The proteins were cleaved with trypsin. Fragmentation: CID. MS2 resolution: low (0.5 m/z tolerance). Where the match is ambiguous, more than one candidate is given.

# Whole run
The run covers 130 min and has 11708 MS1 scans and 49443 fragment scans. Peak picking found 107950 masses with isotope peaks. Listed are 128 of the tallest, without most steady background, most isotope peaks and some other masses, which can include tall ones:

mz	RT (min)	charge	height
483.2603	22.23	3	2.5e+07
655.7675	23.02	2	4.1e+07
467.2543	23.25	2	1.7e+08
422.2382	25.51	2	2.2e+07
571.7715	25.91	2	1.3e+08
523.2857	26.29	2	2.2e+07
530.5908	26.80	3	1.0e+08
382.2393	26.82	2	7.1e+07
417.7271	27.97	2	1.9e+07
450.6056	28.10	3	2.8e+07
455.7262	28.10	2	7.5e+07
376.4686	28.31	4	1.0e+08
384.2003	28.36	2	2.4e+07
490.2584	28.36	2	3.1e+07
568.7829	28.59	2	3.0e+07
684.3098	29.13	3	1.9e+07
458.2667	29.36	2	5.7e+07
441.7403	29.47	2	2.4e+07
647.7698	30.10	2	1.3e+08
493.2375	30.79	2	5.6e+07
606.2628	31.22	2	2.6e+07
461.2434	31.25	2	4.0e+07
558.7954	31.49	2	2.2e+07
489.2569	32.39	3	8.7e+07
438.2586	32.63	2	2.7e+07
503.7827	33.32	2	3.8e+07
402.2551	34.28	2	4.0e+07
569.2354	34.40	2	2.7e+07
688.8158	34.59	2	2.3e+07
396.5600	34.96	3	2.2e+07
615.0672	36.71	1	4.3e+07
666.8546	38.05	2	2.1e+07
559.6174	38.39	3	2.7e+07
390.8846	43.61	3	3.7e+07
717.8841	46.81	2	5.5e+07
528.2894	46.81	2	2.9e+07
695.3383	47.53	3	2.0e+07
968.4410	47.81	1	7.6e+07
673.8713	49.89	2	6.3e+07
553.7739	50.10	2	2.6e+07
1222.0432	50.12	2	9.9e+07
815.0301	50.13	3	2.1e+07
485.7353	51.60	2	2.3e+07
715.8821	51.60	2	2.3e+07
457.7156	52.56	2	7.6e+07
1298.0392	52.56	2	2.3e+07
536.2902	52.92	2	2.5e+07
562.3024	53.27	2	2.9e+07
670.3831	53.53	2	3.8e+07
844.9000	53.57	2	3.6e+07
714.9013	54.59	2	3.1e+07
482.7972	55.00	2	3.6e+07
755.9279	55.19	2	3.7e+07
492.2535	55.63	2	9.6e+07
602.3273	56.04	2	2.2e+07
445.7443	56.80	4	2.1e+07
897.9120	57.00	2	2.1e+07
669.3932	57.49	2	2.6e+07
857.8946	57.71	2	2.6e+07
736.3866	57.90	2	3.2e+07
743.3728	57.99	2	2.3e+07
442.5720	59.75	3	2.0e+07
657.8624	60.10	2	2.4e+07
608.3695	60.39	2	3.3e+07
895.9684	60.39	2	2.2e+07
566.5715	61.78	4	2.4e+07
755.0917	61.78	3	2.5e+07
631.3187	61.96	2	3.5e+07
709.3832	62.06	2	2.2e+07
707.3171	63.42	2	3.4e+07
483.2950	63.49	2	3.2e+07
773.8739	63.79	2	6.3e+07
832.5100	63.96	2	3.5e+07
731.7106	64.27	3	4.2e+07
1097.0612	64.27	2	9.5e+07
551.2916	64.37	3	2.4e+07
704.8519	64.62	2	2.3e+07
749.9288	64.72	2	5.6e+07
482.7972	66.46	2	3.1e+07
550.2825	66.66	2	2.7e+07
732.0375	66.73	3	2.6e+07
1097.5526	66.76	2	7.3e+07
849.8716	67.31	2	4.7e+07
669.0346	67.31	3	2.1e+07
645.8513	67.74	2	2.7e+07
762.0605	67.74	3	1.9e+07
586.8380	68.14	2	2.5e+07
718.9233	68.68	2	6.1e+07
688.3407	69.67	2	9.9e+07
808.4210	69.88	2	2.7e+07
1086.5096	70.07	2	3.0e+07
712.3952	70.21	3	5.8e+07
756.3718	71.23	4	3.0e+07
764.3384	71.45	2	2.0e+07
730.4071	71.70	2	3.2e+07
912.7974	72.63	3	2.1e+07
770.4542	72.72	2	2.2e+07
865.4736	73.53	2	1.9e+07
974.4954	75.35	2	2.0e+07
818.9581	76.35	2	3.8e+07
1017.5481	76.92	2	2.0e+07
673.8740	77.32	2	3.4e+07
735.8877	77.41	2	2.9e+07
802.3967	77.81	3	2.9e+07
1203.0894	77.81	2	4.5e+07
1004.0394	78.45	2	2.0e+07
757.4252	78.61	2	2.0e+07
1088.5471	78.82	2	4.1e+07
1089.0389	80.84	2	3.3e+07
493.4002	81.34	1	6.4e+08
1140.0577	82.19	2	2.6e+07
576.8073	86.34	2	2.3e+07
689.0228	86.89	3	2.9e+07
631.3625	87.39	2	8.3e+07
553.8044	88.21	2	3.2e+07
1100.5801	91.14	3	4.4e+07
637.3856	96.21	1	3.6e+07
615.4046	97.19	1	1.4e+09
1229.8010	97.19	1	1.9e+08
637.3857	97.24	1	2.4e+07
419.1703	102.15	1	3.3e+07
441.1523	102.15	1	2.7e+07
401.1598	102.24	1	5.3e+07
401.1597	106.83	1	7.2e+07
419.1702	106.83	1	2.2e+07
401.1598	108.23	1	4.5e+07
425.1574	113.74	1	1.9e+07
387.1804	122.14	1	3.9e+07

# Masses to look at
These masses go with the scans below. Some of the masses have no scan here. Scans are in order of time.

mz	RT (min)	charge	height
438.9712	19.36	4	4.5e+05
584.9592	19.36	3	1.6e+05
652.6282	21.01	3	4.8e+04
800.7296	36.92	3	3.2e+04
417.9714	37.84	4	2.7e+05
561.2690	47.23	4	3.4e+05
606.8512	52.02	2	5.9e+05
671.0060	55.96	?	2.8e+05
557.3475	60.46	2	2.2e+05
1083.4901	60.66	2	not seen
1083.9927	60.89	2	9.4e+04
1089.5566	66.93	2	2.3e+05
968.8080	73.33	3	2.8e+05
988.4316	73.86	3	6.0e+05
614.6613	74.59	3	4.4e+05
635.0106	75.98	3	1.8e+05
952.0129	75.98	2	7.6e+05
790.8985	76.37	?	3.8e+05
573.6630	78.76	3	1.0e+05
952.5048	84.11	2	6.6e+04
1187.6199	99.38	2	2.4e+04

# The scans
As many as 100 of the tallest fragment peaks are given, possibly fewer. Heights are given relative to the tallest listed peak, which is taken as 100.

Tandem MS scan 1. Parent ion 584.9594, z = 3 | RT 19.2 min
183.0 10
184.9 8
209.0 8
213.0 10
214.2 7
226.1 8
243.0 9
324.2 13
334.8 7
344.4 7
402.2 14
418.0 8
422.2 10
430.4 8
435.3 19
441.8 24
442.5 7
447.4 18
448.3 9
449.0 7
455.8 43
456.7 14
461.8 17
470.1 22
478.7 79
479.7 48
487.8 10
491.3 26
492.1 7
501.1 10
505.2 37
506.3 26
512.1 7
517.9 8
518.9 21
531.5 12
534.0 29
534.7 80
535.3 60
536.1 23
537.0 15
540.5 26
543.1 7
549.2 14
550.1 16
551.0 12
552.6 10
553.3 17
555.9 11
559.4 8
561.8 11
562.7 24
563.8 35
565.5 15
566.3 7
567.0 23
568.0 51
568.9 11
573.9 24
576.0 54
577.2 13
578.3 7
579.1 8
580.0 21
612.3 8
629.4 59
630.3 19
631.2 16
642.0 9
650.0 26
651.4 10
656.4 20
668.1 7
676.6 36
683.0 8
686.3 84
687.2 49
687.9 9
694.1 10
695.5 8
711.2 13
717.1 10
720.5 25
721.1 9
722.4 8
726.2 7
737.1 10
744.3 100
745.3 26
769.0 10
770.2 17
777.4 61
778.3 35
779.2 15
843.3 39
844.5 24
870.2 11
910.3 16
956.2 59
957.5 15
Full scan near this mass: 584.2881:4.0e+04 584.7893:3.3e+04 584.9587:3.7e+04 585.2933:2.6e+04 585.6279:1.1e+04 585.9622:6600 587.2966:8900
Peak annotations:
y3 +VQR	402.2
y5 +VQ	629.4
y6 +D	744.3
y7 +V	843.3
y7++	422.2
y9++ +SH	534.7
y11++ +ED	656.4
y12++ +K	720.5
y13++ +N	777.4
b6	686.3
b8 +SH	910.3
b8++	455.8
b9++ +V	505.2
b10++ +D	562.7
b12++ +VQ	676.6
b2-NH3	183.0
parent-H2O+++	579.1
y5 iso1	630.3
b6 iso1	687.2
y6 iso1	745.3
y7 iso1	844.5
Top candidate: AQNKEDSHVDVQVQR, very high

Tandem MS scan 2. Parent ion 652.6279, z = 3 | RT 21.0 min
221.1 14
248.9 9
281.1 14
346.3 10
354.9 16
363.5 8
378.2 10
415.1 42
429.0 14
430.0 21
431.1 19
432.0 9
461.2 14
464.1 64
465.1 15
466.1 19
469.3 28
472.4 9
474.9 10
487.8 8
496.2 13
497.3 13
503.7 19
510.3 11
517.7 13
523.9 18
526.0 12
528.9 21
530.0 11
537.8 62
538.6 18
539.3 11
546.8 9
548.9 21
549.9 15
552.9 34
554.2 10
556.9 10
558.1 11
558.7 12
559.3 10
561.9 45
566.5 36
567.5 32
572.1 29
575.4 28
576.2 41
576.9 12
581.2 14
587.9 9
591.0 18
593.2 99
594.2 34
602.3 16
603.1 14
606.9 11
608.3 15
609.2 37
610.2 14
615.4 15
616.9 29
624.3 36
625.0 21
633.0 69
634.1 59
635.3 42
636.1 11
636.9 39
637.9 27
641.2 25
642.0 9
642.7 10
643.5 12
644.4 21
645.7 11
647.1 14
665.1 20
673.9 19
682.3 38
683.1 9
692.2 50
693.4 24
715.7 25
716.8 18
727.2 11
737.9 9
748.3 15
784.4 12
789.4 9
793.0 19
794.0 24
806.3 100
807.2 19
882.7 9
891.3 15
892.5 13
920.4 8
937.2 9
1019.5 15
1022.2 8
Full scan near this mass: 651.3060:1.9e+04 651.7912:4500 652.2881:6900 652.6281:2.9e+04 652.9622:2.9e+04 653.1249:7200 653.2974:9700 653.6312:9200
Peak annotations:
y4	464.1
y5 +E	593.2
y6 +V	692.2
y7 +N	806.3
y9 +NV	1019.5
y9++	510.3
y14++	793.0
b8++	469.3
b10++ +NV	576.2
b11++ +N	633.0
b12++ +V	682.3
b16++	891.3
y4 iso1	465.1
y5 iso1	594.2
y6 iso1	693.4
y7 iso1	807.2
Top candidate: (+42.01)-AEEHQKGDNVNVESSDR, very high

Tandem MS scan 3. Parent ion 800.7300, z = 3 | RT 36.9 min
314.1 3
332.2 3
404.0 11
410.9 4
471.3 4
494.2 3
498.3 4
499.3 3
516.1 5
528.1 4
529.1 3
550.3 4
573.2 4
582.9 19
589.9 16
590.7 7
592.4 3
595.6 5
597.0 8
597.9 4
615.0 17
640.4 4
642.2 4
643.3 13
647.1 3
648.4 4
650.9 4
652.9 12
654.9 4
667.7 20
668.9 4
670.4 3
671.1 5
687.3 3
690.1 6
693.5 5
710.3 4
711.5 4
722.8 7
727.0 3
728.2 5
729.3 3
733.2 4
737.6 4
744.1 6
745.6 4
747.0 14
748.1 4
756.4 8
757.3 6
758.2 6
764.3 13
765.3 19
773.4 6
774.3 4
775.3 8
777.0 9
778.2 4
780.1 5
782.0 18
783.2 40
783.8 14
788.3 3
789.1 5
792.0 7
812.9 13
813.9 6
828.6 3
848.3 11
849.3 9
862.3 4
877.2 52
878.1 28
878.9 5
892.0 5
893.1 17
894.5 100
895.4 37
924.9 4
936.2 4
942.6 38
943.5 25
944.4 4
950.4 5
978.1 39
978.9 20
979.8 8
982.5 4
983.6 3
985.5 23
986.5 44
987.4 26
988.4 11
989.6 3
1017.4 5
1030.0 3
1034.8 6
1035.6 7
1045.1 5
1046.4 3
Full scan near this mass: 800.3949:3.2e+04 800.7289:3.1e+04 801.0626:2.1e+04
Peak annotations:
y4	471.3
y12++	667.7
y14++ +YQ	812.9
y15++ +A	848.3
y16++ +G	877.2
y17++ +M	942.6
y18++ +A	978.1
b3 +DSE	332.2
b8	775.3
Top candidate: DSEIAMGAYQPHHIAHLGQPAR as its M+1 isotope, very high

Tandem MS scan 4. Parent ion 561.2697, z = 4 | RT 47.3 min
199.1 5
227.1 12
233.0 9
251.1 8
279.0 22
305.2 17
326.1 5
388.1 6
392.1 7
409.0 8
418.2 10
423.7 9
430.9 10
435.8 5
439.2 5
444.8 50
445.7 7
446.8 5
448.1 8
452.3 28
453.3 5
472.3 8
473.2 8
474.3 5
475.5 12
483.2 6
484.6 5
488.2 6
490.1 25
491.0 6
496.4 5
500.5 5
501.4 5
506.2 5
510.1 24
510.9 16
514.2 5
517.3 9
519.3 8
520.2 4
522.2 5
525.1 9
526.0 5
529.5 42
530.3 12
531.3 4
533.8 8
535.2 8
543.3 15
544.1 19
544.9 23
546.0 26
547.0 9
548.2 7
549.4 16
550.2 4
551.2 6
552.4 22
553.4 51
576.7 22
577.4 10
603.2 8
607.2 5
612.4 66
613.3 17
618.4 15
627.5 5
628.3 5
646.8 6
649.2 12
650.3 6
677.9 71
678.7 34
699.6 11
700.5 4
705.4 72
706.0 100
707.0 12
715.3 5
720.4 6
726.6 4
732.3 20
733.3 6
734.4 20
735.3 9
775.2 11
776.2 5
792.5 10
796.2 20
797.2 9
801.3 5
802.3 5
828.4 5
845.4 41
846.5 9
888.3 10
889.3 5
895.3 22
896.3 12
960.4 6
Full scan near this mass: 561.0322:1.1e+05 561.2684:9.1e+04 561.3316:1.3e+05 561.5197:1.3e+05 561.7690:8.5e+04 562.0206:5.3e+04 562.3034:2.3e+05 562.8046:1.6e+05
Peak annotations:
y4	522.2
y8++	519.3
y10++ +AD	612.4
y11++ +M	677.9
y12++ +L	734.4
y12+++	490.1
y13+++ +M	533.8
y18+++	705.4
b8	775.2
b9 +L	888.3
b9++	444.8
b11++ +MA	546.0
b13++ +DS	646.8
b8 iso1	776.2
b9 iso1	889.3
Top candidate: GAPHPPSMLMADSWNKPYSR, very high

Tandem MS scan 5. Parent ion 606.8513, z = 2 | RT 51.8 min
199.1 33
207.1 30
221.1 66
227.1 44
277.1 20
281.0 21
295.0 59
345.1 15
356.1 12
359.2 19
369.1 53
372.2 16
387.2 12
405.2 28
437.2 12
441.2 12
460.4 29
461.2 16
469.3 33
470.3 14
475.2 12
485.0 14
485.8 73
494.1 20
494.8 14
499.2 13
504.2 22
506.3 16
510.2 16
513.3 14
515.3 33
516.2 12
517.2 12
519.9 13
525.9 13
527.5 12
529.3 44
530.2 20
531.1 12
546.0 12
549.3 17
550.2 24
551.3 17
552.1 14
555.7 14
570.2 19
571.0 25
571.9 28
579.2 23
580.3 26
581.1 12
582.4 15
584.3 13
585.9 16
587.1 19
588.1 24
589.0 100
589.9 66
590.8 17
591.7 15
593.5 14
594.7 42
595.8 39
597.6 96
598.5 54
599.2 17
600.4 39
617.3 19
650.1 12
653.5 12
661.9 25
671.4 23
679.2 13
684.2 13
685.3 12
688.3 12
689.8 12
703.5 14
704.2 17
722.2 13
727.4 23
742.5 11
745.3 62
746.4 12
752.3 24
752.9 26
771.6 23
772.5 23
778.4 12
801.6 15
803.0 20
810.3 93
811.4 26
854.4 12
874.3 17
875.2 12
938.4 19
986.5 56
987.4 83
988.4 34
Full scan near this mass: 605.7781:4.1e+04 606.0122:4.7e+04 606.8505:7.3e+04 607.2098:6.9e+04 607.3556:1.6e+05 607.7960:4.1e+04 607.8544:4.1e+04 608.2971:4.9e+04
Peak annotations:
y3 +IAR	359.2
y5 +GL	529.3
y6 +A	600.4
y7 +A	671.4
y10 +GEE	986.5
b2 +LI	227.1
b7	684.2
b9 +GL	854.4
a2	199.1
parent-H2O++	597.6
y5 iso1	530.2
Top candidate: LIGEEAAGLIAR, very high

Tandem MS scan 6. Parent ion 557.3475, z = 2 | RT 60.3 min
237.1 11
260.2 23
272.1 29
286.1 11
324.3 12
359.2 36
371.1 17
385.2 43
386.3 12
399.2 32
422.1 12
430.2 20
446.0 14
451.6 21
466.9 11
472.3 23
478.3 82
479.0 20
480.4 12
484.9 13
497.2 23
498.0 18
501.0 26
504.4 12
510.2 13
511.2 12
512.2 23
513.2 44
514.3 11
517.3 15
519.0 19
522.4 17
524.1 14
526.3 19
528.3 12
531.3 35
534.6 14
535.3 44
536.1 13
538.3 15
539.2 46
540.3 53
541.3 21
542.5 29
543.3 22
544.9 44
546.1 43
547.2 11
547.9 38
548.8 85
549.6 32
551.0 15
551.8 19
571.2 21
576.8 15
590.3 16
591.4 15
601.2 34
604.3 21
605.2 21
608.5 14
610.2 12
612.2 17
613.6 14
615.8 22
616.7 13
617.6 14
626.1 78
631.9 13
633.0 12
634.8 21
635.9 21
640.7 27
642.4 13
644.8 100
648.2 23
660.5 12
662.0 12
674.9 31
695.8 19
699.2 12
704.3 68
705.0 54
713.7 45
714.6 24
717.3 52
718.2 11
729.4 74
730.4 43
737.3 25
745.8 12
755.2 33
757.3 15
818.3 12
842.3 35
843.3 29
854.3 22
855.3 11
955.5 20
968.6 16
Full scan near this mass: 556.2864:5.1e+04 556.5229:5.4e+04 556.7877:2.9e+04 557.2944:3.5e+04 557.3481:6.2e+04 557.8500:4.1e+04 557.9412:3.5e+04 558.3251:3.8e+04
Peak annotations:
y2 +IK	260.2
y3 +V	359.2
y4 +L	472.3
y5 +E	601.2
y6 +Q	729.4
y7 +L	842.3
y8 +L	955.5
y8++	478.3
b3 +SAL	272.1
b4 +L	385.2
b5 +Q	513.2
b6 +E	642.4
b7 +L	755.2
b8 +V	854.3
b7-H2O	737.3
b4 iso1	386.3
b5 iso1	514.3
y6 iso1	730.4
b8 iso1	855.3
Top candidate: SALLQELVIK, very high

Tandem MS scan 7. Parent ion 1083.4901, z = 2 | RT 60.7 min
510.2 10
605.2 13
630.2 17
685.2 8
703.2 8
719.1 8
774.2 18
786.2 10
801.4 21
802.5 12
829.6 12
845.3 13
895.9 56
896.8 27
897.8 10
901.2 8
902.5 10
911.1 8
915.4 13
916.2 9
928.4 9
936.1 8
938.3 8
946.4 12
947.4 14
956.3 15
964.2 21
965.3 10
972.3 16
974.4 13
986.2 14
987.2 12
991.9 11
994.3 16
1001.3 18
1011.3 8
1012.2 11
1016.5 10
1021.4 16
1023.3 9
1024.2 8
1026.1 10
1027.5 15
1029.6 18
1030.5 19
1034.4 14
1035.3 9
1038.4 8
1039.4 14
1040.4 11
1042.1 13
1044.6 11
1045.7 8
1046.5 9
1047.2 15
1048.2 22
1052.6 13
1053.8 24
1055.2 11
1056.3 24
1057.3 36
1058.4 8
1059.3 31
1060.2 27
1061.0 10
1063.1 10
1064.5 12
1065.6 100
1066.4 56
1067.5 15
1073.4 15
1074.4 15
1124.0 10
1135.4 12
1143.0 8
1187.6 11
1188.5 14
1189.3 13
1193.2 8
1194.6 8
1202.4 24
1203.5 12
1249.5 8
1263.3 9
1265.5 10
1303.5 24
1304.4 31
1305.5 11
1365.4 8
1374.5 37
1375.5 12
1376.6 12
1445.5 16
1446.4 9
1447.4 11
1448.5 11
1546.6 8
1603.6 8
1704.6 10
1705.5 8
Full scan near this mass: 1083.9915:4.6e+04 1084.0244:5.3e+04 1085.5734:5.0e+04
Peak annotations:
y4	510.2
y6 +FE	786.2
y7 +E	915.4
y8 +A	986.2
y9 +S	1073.4
y10 +E	1202.4
y11 +T	1303.5
y12 +A	1374.5
y13 +A	1445.5
y14 +T	1546.6
y15 +G	1603.6
y16 +T	1704.6
b10	964.2
b7-H2O	703.2
b8-H2O	774.2
b9-H2O	845.3
b10 iso1	965.3
y10 iso1	1203.5
y12 iso1	1375.5
y13 iso1	1446.4
y16 iso1	1705.5
Top candidate: LC(+57.02)GMTGTAATESAEFESIYK, very high

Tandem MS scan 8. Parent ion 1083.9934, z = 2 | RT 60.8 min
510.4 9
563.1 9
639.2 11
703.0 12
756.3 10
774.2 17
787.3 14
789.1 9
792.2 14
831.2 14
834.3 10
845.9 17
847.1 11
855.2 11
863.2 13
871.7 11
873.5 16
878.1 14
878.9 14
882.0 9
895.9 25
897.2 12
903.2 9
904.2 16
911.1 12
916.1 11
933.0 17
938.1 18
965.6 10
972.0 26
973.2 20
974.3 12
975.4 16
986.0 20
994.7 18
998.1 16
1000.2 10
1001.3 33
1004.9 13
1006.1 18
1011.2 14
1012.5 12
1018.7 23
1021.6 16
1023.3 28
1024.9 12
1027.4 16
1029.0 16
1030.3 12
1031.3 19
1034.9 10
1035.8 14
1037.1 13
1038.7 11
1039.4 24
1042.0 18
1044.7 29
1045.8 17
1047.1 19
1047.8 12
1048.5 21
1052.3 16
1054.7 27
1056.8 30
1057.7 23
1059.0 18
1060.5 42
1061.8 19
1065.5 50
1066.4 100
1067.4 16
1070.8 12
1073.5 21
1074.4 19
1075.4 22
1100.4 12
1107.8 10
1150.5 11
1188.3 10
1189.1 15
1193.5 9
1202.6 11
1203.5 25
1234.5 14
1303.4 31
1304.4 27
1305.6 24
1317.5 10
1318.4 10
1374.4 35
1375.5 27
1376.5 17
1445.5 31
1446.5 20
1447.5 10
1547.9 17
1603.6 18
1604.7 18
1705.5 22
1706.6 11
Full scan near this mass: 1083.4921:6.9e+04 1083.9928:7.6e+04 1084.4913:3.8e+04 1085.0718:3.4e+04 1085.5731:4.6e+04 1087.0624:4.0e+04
Peak annotations:
y5	639.2
y9	1073.5
y10 +E	1202.6
y11 +T	1303.4
y12 +A	1374.4
y13 +A	1445.5
y15 +GT	1603.6
b5	563.1
b8 +GTA	792.2
b9 +A	863.2
b8-H2O	774.2
y11 iso1	1304.4
y12 iso1	1375.5
y13 iso1	1446.5
y15 iso1	1604.7
Top candidate: LC(+57.02)GMTGTAATESAEFESIYK as its M+1 isotope, very high

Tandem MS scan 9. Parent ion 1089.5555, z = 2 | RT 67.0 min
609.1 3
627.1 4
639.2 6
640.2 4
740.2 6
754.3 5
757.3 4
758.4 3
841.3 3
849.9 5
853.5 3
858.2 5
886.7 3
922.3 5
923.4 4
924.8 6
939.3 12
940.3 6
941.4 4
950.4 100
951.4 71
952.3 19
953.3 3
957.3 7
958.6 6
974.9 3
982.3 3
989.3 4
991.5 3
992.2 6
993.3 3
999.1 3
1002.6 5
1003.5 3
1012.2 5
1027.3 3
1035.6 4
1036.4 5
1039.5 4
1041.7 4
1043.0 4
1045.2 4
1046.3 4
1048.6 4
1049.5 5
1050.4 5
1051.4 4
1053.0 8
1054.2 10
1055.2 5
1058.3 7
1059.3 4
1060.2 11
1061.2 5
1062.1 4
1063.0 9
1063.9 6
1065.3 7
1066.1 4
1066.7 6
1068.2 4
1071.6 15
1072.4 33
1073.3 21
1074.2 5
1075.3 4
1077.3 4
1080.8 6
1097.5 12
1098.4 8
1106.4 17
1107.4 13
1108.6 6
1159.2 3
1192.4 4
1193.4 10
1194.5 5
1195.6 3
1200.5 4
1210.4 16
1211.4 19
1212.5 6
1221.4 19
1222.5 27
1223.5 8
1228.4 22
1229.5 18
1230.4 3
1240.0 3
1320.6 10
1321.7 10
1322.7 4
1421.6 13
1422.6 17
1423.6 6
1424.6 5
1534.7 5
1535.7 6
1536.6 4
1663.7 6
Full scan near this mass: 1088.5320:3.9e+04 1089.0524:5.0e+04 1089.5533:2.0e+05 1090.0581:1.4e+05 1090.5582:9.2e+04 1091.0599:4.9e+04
Peak annotations:
y5	639.2
y6 +D	754.3
y7 +V	853.5
y8 +P	950.4
y9 +V	1049.5
y10 +G	1106.4
y11 +D	1221.4
y12 +V	1320.6
y13 +T	1421.6
y14 +L	1534.7
b9	757.3
b11 +TV	957.3
b12 +D	1072.4
b14 +GV	1228.4
b8-NH3	627.1
b9-NH3	740.2
b10-NH3	841.3
b11-H2O	939.3
b14-H2O	1210.4
b14-NH3	1211.4
a14	1200.5
y8 iso1	951.4
b12 iso1	1073.3
y10 iso1	1107.4
b14-NH3 iso1	1212.5
b14 iso1	1229.5
y14 iso1	1535.7
Top candidate: SSGVNAGALTVDGVPVDSYLTR, very high

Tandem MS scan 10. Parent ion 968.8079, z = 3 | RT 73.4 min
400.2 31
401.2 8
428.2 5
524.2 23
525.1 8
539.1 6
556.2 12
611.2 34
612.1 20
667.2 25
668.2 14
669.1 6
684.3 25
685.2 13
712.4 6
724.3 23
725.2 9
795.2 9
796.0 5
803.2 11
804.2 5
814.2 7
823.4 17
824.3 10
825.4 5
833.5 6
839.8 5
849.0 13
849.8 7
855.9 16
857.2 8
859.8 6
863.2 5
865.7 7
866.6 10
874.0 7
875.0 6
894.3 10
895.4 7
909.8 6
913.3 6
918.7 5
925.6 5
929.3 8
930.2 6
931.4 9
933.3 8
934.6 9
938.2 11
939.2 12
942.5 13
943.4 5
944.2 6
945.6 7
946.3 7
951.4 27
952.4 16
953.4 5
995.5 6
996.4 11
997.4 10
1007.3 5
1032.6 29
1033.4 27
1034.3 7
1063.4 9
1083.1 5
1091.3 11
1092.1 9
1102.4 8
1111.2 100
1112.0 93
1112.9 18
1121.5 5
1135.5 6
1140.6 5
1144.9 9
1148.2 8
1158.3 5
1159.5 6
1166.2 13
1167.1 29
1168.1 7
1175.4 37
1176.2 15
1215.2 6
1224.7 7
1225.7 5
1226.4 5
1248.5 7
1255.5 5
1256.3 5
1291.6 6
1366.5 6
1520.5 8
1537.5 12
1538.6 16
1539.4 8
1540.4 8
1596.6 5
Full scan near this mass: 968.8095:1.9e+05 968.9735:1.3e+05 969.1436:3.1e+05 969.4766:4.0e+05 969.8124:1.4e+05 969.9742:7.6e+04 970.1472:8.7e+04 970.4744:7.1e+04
Peak annotations:
y4	524.2
y5 +S	611.2
y6 +L	724.3
y7 +V	823.4
y8 +A	894.3
y9 +T	995.5
y21++	1111.2
y23++ +VQ	1224.7
b5	556.2
b6 +Q	684.3
b11	1175.4
b15++	803.2
b17++ +AA	874.0
b21++	1091.3
y10-H2O	1140.6
b6-NH3	667.2
b12-NH3	1255.5
b18-H2O++	946.3
b20-H2O++	1032.6
y4 iso1	525.1
b6-NH3 iso1	668.2
b6 iso1	685.2
y6 iso1	725.2
y7 iso1	824.3
y8 iso1	895.4
Top candidate: WGVNVQPYSGSPANFAAYTAVLSPHDR, high

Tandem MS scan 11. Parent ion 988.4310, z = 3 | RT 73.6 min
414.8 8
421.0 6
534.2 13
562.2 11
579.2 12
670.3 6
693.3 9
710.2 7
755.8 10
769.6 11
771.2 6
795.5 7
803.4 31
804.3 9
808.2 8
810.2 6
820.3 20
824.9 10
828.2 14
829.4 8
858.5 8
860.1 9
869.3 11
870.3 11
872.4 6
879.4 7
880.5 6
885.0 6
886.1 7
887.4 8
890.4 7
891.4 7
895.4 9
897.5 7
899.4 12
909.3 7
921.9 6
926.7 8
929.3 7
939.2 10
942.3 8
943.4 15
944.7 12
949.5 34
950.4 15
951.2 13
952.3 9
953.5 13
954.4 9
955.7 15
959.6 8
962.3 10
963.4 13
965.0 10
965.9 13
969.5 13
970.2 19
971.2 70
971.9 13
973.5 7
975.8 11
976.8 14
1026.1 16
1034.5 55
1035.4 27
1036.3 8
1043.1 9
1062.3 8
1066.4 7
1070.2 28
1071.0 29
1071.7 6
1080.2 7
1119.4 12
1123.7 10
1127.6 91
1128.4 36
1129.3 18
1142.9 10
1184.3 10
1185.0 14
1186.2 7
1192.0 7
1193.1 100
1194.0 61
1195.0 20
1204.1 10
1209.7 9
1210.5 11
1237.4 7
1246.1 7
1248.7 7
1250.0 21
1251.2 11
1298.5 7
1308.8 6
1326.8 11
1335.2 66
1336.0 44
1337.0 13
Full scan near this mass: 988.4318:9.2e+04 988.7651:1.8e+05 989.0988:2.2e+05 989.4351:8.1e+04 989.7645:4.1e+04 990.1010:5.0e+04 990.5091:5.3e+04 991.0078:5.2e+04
Peak annotations:
y6	670.3
y7 +T	771.2
y8 +G	828.2
y8++	414.8
y10 +SF	1062.3
y14++	769.6
y16++ +SI	869.3
y17++ +C(+57.02)	949.5
y19++ +GL	1034.5
y20++ +A	1070.2
y21++ +D	1127.6
y22++ +M	1193.1
y23++ +L	1250.0
y25++ +GN	1335.2
b5	579.2
b6 +M	710.2
b9 +DAG	953.5
b10 +L	1066.4
b6-NH3	693.3
b7-NH3	808.2
b8-NH3	879.4
y8 iso1	829.4
b9 iso1	954.4
Top candidate: FFGNLMDAGLC(+57.02)SIC(+57.02)GEESFGTGSDHVR, very high

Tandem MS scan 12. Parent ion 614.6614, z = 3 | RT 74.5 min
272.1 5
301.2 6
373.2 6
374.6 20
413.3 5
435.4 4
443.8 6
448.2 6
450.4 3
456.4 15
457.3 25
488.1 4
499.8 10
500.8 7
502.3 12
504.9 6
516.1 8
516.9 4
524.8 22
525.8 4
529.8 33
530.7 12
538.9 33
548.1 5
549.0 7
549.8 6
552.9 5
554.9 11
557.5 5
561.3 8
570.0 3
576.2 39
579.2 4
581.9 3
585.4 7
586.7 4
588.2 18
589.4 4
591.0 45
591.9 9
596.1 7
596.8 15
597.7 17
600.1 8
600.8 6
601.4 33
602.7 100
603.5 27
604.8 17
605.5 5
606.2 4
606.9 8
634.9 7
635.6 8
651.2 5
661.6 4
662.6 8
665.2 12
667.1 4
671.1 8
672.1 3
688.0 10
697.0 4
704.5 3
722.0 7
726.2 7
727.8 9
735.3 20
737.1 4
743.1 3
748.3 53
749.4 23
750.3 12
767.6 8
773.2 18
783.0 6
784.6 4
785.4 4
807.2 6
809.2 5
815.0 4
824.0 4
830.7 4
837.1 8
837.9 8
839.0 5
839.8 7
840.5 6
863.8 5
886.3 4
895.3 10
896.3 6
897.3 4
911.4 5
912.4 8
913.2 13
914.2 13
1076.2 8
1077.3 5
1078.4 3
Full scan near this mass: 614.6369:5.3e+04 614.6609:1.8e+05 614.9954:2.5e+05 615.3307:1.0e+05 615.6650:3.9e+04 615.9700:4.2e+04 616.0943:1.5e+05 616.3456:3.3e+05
Peak annotations:
y3 +LLK	373.2
y4 +E	502.3
y5 +V	601.4
y6 +F	748.3
y6++	374.6
y7++ +Y	456.4
y8++ +S	499.8
y11++ +FDN	688.0
b11++	671.1
b12++ +E	735.3
b8-H2O++	457.3
b9-H2O++	538.9
y6 iso1	749.4
Top candidate: EPLKFDNSYFVELLK, moderate

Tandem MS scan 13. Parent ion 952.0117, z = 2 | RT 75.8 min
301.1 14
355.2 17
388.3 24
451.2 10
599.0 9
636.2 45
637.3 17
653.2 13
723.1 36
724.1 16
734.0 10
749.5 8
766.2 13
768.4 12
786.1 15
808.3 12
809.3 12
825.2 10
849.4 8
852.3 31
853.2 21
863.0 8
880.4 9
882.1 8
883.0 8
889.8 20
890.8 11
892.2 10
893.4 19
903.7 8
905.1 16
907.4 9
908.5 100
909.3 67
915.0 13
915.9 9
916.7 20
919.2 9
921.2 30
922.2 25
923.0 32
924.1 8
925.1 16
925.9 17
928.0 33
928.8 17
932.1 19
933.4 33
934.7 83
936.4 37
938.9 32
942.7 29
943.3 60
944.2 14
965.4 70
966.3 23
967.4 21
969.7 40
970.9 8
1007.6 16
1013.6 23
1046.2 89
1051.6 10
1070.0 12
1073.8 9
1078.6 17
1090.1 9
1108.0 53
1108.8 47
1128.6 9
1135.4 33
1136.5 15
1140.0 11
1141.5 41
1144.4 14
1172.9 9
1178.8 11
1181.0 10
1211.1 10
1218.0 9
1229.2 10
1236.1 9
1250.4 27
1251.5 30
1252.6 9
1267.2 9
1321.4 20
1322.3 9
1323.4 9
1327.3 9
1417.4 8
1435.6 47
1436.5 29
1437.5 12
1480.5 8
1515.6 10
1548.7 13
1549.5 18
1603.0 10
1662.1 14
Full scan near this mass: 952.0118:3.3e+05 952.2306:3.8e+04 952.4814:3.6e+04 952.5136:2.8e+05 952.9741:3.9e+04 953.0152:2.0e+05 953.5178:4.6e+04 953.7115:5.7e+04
Peak annotations:
y3 +PGK	301.1
y4 +S	388.3
y6 +TF	636.2
y7 +S	723.1
y8 +E	852.3
y9 +I	965.4
y10 +I	1078.6
y11 +G	1135.4
y12 +D	1250.4
y13 +A	1321.4
y14 +N	1435.6
y15 +I	1548.7
b3 +QLL	355.2
b6 +INA	653.2
b7 +D	768.4
b8 +G	825.2
b10 +II	1051.6
b14	1515.6
b4-NH3	451.2
b8-NH3	808.3
parent-H2O++	943.3
y6 iso1	637.3
y7 iso1	724.1
y8 iso1	853.2
y9 iso1	966.3
y11 iso1	1136.5
y13 iso1	1322.3
y14 iso1	1436.5
Top candidate: QLLINADGIIESTFSPGK, very high

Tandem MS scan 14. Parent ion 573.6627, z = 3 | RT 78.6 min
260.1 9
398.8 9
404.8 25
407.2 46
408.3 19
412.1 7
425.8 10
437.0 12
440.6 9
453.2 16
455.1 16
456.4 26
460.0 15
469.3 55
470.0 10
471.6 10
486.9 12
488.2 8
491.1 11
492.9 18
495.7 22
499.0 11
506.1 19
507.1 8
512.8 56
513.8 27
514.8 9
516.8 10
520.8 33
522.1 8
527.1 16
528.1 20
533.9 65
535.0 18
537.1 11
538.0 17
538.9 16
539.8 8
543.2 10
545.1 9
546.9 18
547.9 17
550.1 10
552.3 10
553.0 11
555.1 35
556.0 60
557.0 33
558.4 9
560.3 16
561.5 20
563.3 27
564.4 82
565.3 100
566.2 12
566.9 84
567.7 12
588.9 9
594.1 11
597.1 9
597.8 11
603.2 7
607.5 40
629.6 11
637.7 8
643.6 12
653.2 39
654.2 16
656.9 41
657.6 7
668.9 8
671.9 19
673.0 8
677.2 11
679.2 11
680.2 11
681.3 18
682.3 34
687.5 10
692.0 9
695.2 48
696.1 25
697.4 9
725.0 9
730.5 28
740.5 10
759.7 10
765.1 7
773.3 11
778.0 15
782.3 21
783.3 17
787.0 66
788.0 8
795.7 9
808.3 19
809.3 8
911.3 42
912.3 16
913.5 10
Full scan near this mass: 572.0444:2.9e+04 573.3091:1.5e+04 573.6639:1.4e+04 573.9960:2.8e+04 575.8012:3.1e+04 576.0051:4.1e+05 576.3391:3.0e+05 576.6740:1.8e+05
Peak annotations:
y2 +LK	260.1
y3 +F	407.2
y4 +V	506.1
y6 +EF	782.3
y7 +E	911.3
y7++	456.4
y8++ +I	512.8
b5	527.1
b7 +PA	695.2
b8 +I	808.3
b8++	404.8
b9++ +E	469.3
b10++ +E	533.9
b11++ +F	607.5
b12++ +V	656.9
b14++ +FL	787.0
y4-H2O	488.2
y5 or y11++	653.2
b13++ or y13-H2O++	730.5
y4 iso1	507.1
b7 iso1	696.1
b8 iso1	809.3
y7 iso1	912.3
Top candidate: KIGDIPAIEEFVFLK, very high

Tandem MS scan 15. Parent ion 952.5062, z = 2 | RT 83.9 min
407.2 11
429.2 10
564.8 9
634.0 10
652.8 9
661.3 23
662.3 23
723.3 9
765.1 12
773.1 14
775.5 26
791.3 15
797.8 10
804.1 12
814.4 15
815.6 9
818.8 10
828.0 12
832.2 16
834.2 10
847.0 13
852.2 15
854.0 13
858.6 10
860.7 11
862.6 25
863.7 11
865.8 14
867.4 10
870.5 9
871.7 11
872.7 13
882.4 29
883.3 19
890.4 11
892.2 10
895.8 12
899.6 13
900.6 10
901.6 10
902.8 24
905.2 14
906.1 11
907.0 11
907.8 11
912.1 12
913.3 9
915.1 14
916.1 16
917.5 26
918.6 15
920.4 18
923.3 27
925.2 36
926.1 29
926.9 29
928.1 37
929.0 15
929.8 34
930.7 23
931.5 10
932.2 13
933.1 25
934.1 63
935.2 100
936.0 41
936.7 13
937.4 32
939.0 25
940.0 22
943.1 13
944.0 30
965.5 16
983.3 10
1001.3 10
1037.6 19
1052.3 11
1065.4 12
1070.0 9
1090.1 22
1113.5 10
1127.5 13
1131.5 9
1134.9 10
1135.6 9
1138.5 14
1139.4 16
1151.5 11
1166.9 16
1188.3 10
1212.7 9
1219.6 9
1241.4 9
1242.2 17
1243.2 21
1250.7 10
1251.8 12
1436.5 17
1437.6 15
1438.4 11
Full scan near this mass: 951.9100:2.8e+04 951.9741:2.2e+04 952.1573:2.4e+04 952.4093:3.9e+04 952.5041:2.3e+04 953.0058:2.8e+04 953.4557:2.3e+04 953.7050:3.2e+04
Relative to scan 13, the neutral mass is about 0.99 Da heavier. The peaks in common include scan 13's y7, y8, y9 and y11.
Peak annotations:
y7	723.3
y8 +E	852.2
y9 +I	965.5
y11 +GI	1135.6
y14 +N(+0.98)AD	1436.5
y12 or b12-H2O	1250.7
y14 iso1	1437.6
Top candidate: QLLIN(+0.98)ADGIIESTFSPGK, low

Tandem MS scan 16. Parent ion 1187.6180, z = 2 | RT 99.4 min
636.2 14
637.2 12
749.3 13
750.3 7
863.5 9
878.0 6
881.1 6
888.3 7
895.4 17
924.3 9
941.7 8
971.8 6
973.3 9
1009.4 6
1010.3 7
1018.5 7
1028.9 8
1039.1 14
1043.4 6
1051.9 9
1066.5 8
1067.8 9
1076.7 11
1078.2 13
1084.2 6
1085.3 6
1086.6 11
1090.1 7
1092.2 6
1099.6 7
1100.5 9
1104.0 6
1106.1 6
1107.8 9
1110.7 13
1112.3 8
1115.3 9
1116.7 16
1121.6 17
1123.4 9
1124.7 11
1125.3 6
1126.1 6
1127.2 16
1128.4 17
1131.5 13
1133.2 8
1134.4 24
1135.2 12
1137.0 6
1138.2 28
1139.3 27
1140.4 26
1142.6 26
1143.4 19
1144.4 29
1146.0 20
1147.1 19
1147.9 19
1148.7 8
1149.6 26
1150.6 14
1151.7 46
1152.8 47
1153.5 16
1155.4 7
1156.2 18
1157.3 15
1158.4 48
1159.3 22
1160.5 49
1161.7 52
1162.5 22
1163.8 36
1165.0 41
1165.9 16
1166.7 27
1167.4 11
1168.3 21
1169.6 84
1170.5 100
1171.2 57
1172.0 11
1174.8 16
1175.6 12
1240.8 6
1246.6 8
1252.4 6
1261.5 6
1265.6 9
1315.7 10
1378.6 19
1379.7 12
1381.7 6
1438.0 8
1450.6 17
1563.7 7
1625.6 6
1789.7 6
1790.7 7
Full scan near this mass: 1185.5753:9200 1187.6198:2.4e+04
Peak annotations:
y5	636.2
y6 +I	749.3
y8 +FL	1009.4
y12	1450.6
y13 +I	1563.7
y18++	1066.5
b8	924.3
y9-NH3	1121.6
y6 iso1	750.3
Top candidate: IEIDDPQIQAIEFLIFNEAR, high

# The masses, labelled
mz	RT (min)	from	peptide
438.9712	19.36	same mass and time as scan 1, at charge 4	AQNKEDSHVDVQVQR
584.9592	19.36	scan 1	AQNKEDSHVDVQVQR
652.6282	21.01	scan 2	(+42.01)-AEEHQKGDNVNVESSDR
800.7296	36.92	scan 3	DSEIAMGAYQPHHIAHLGQPAR as its M+1 isotope
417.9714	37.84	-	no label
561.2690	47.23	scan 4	GAPHPPSMLMADSWNKPYSR
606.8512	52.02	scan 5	LIGEEAAGLIAR
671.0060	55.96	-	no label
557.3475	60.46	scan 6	SALLQELVIK
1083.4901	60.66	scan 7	LC(+57.02)GMTGTAATESAEFESIYK
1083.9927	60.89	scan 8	LC(+57.02)GMTGTAATESAEFESIYK as its M+1 isotope
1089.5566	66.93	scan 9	SSGVNAGALTVDGVPVDSYLTR
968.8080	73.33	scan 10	WGVNVQPYSGSPANFAAYTAVLSPHDR
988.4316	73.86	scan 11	FFGNLMDAGLC(+57.02)SIC(+57.02)GEESFGTGSDHVR
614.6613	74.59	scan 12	EPLKFDNSYFVELLK (uncertain)
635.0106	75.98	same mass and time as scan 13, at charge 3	QLLINADGIIESTFSPGK
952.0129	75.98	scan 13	QLLINADGIIESTFSPGK
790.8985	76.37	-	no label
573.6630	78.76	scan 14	KIGDIPAIEEFVFLK
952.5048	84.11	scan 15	QLLIN(+0.98)ADGIIESTFSPGK (uncertain)
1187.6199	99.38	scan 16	IEIDDPQIQAIEFLIFNEAR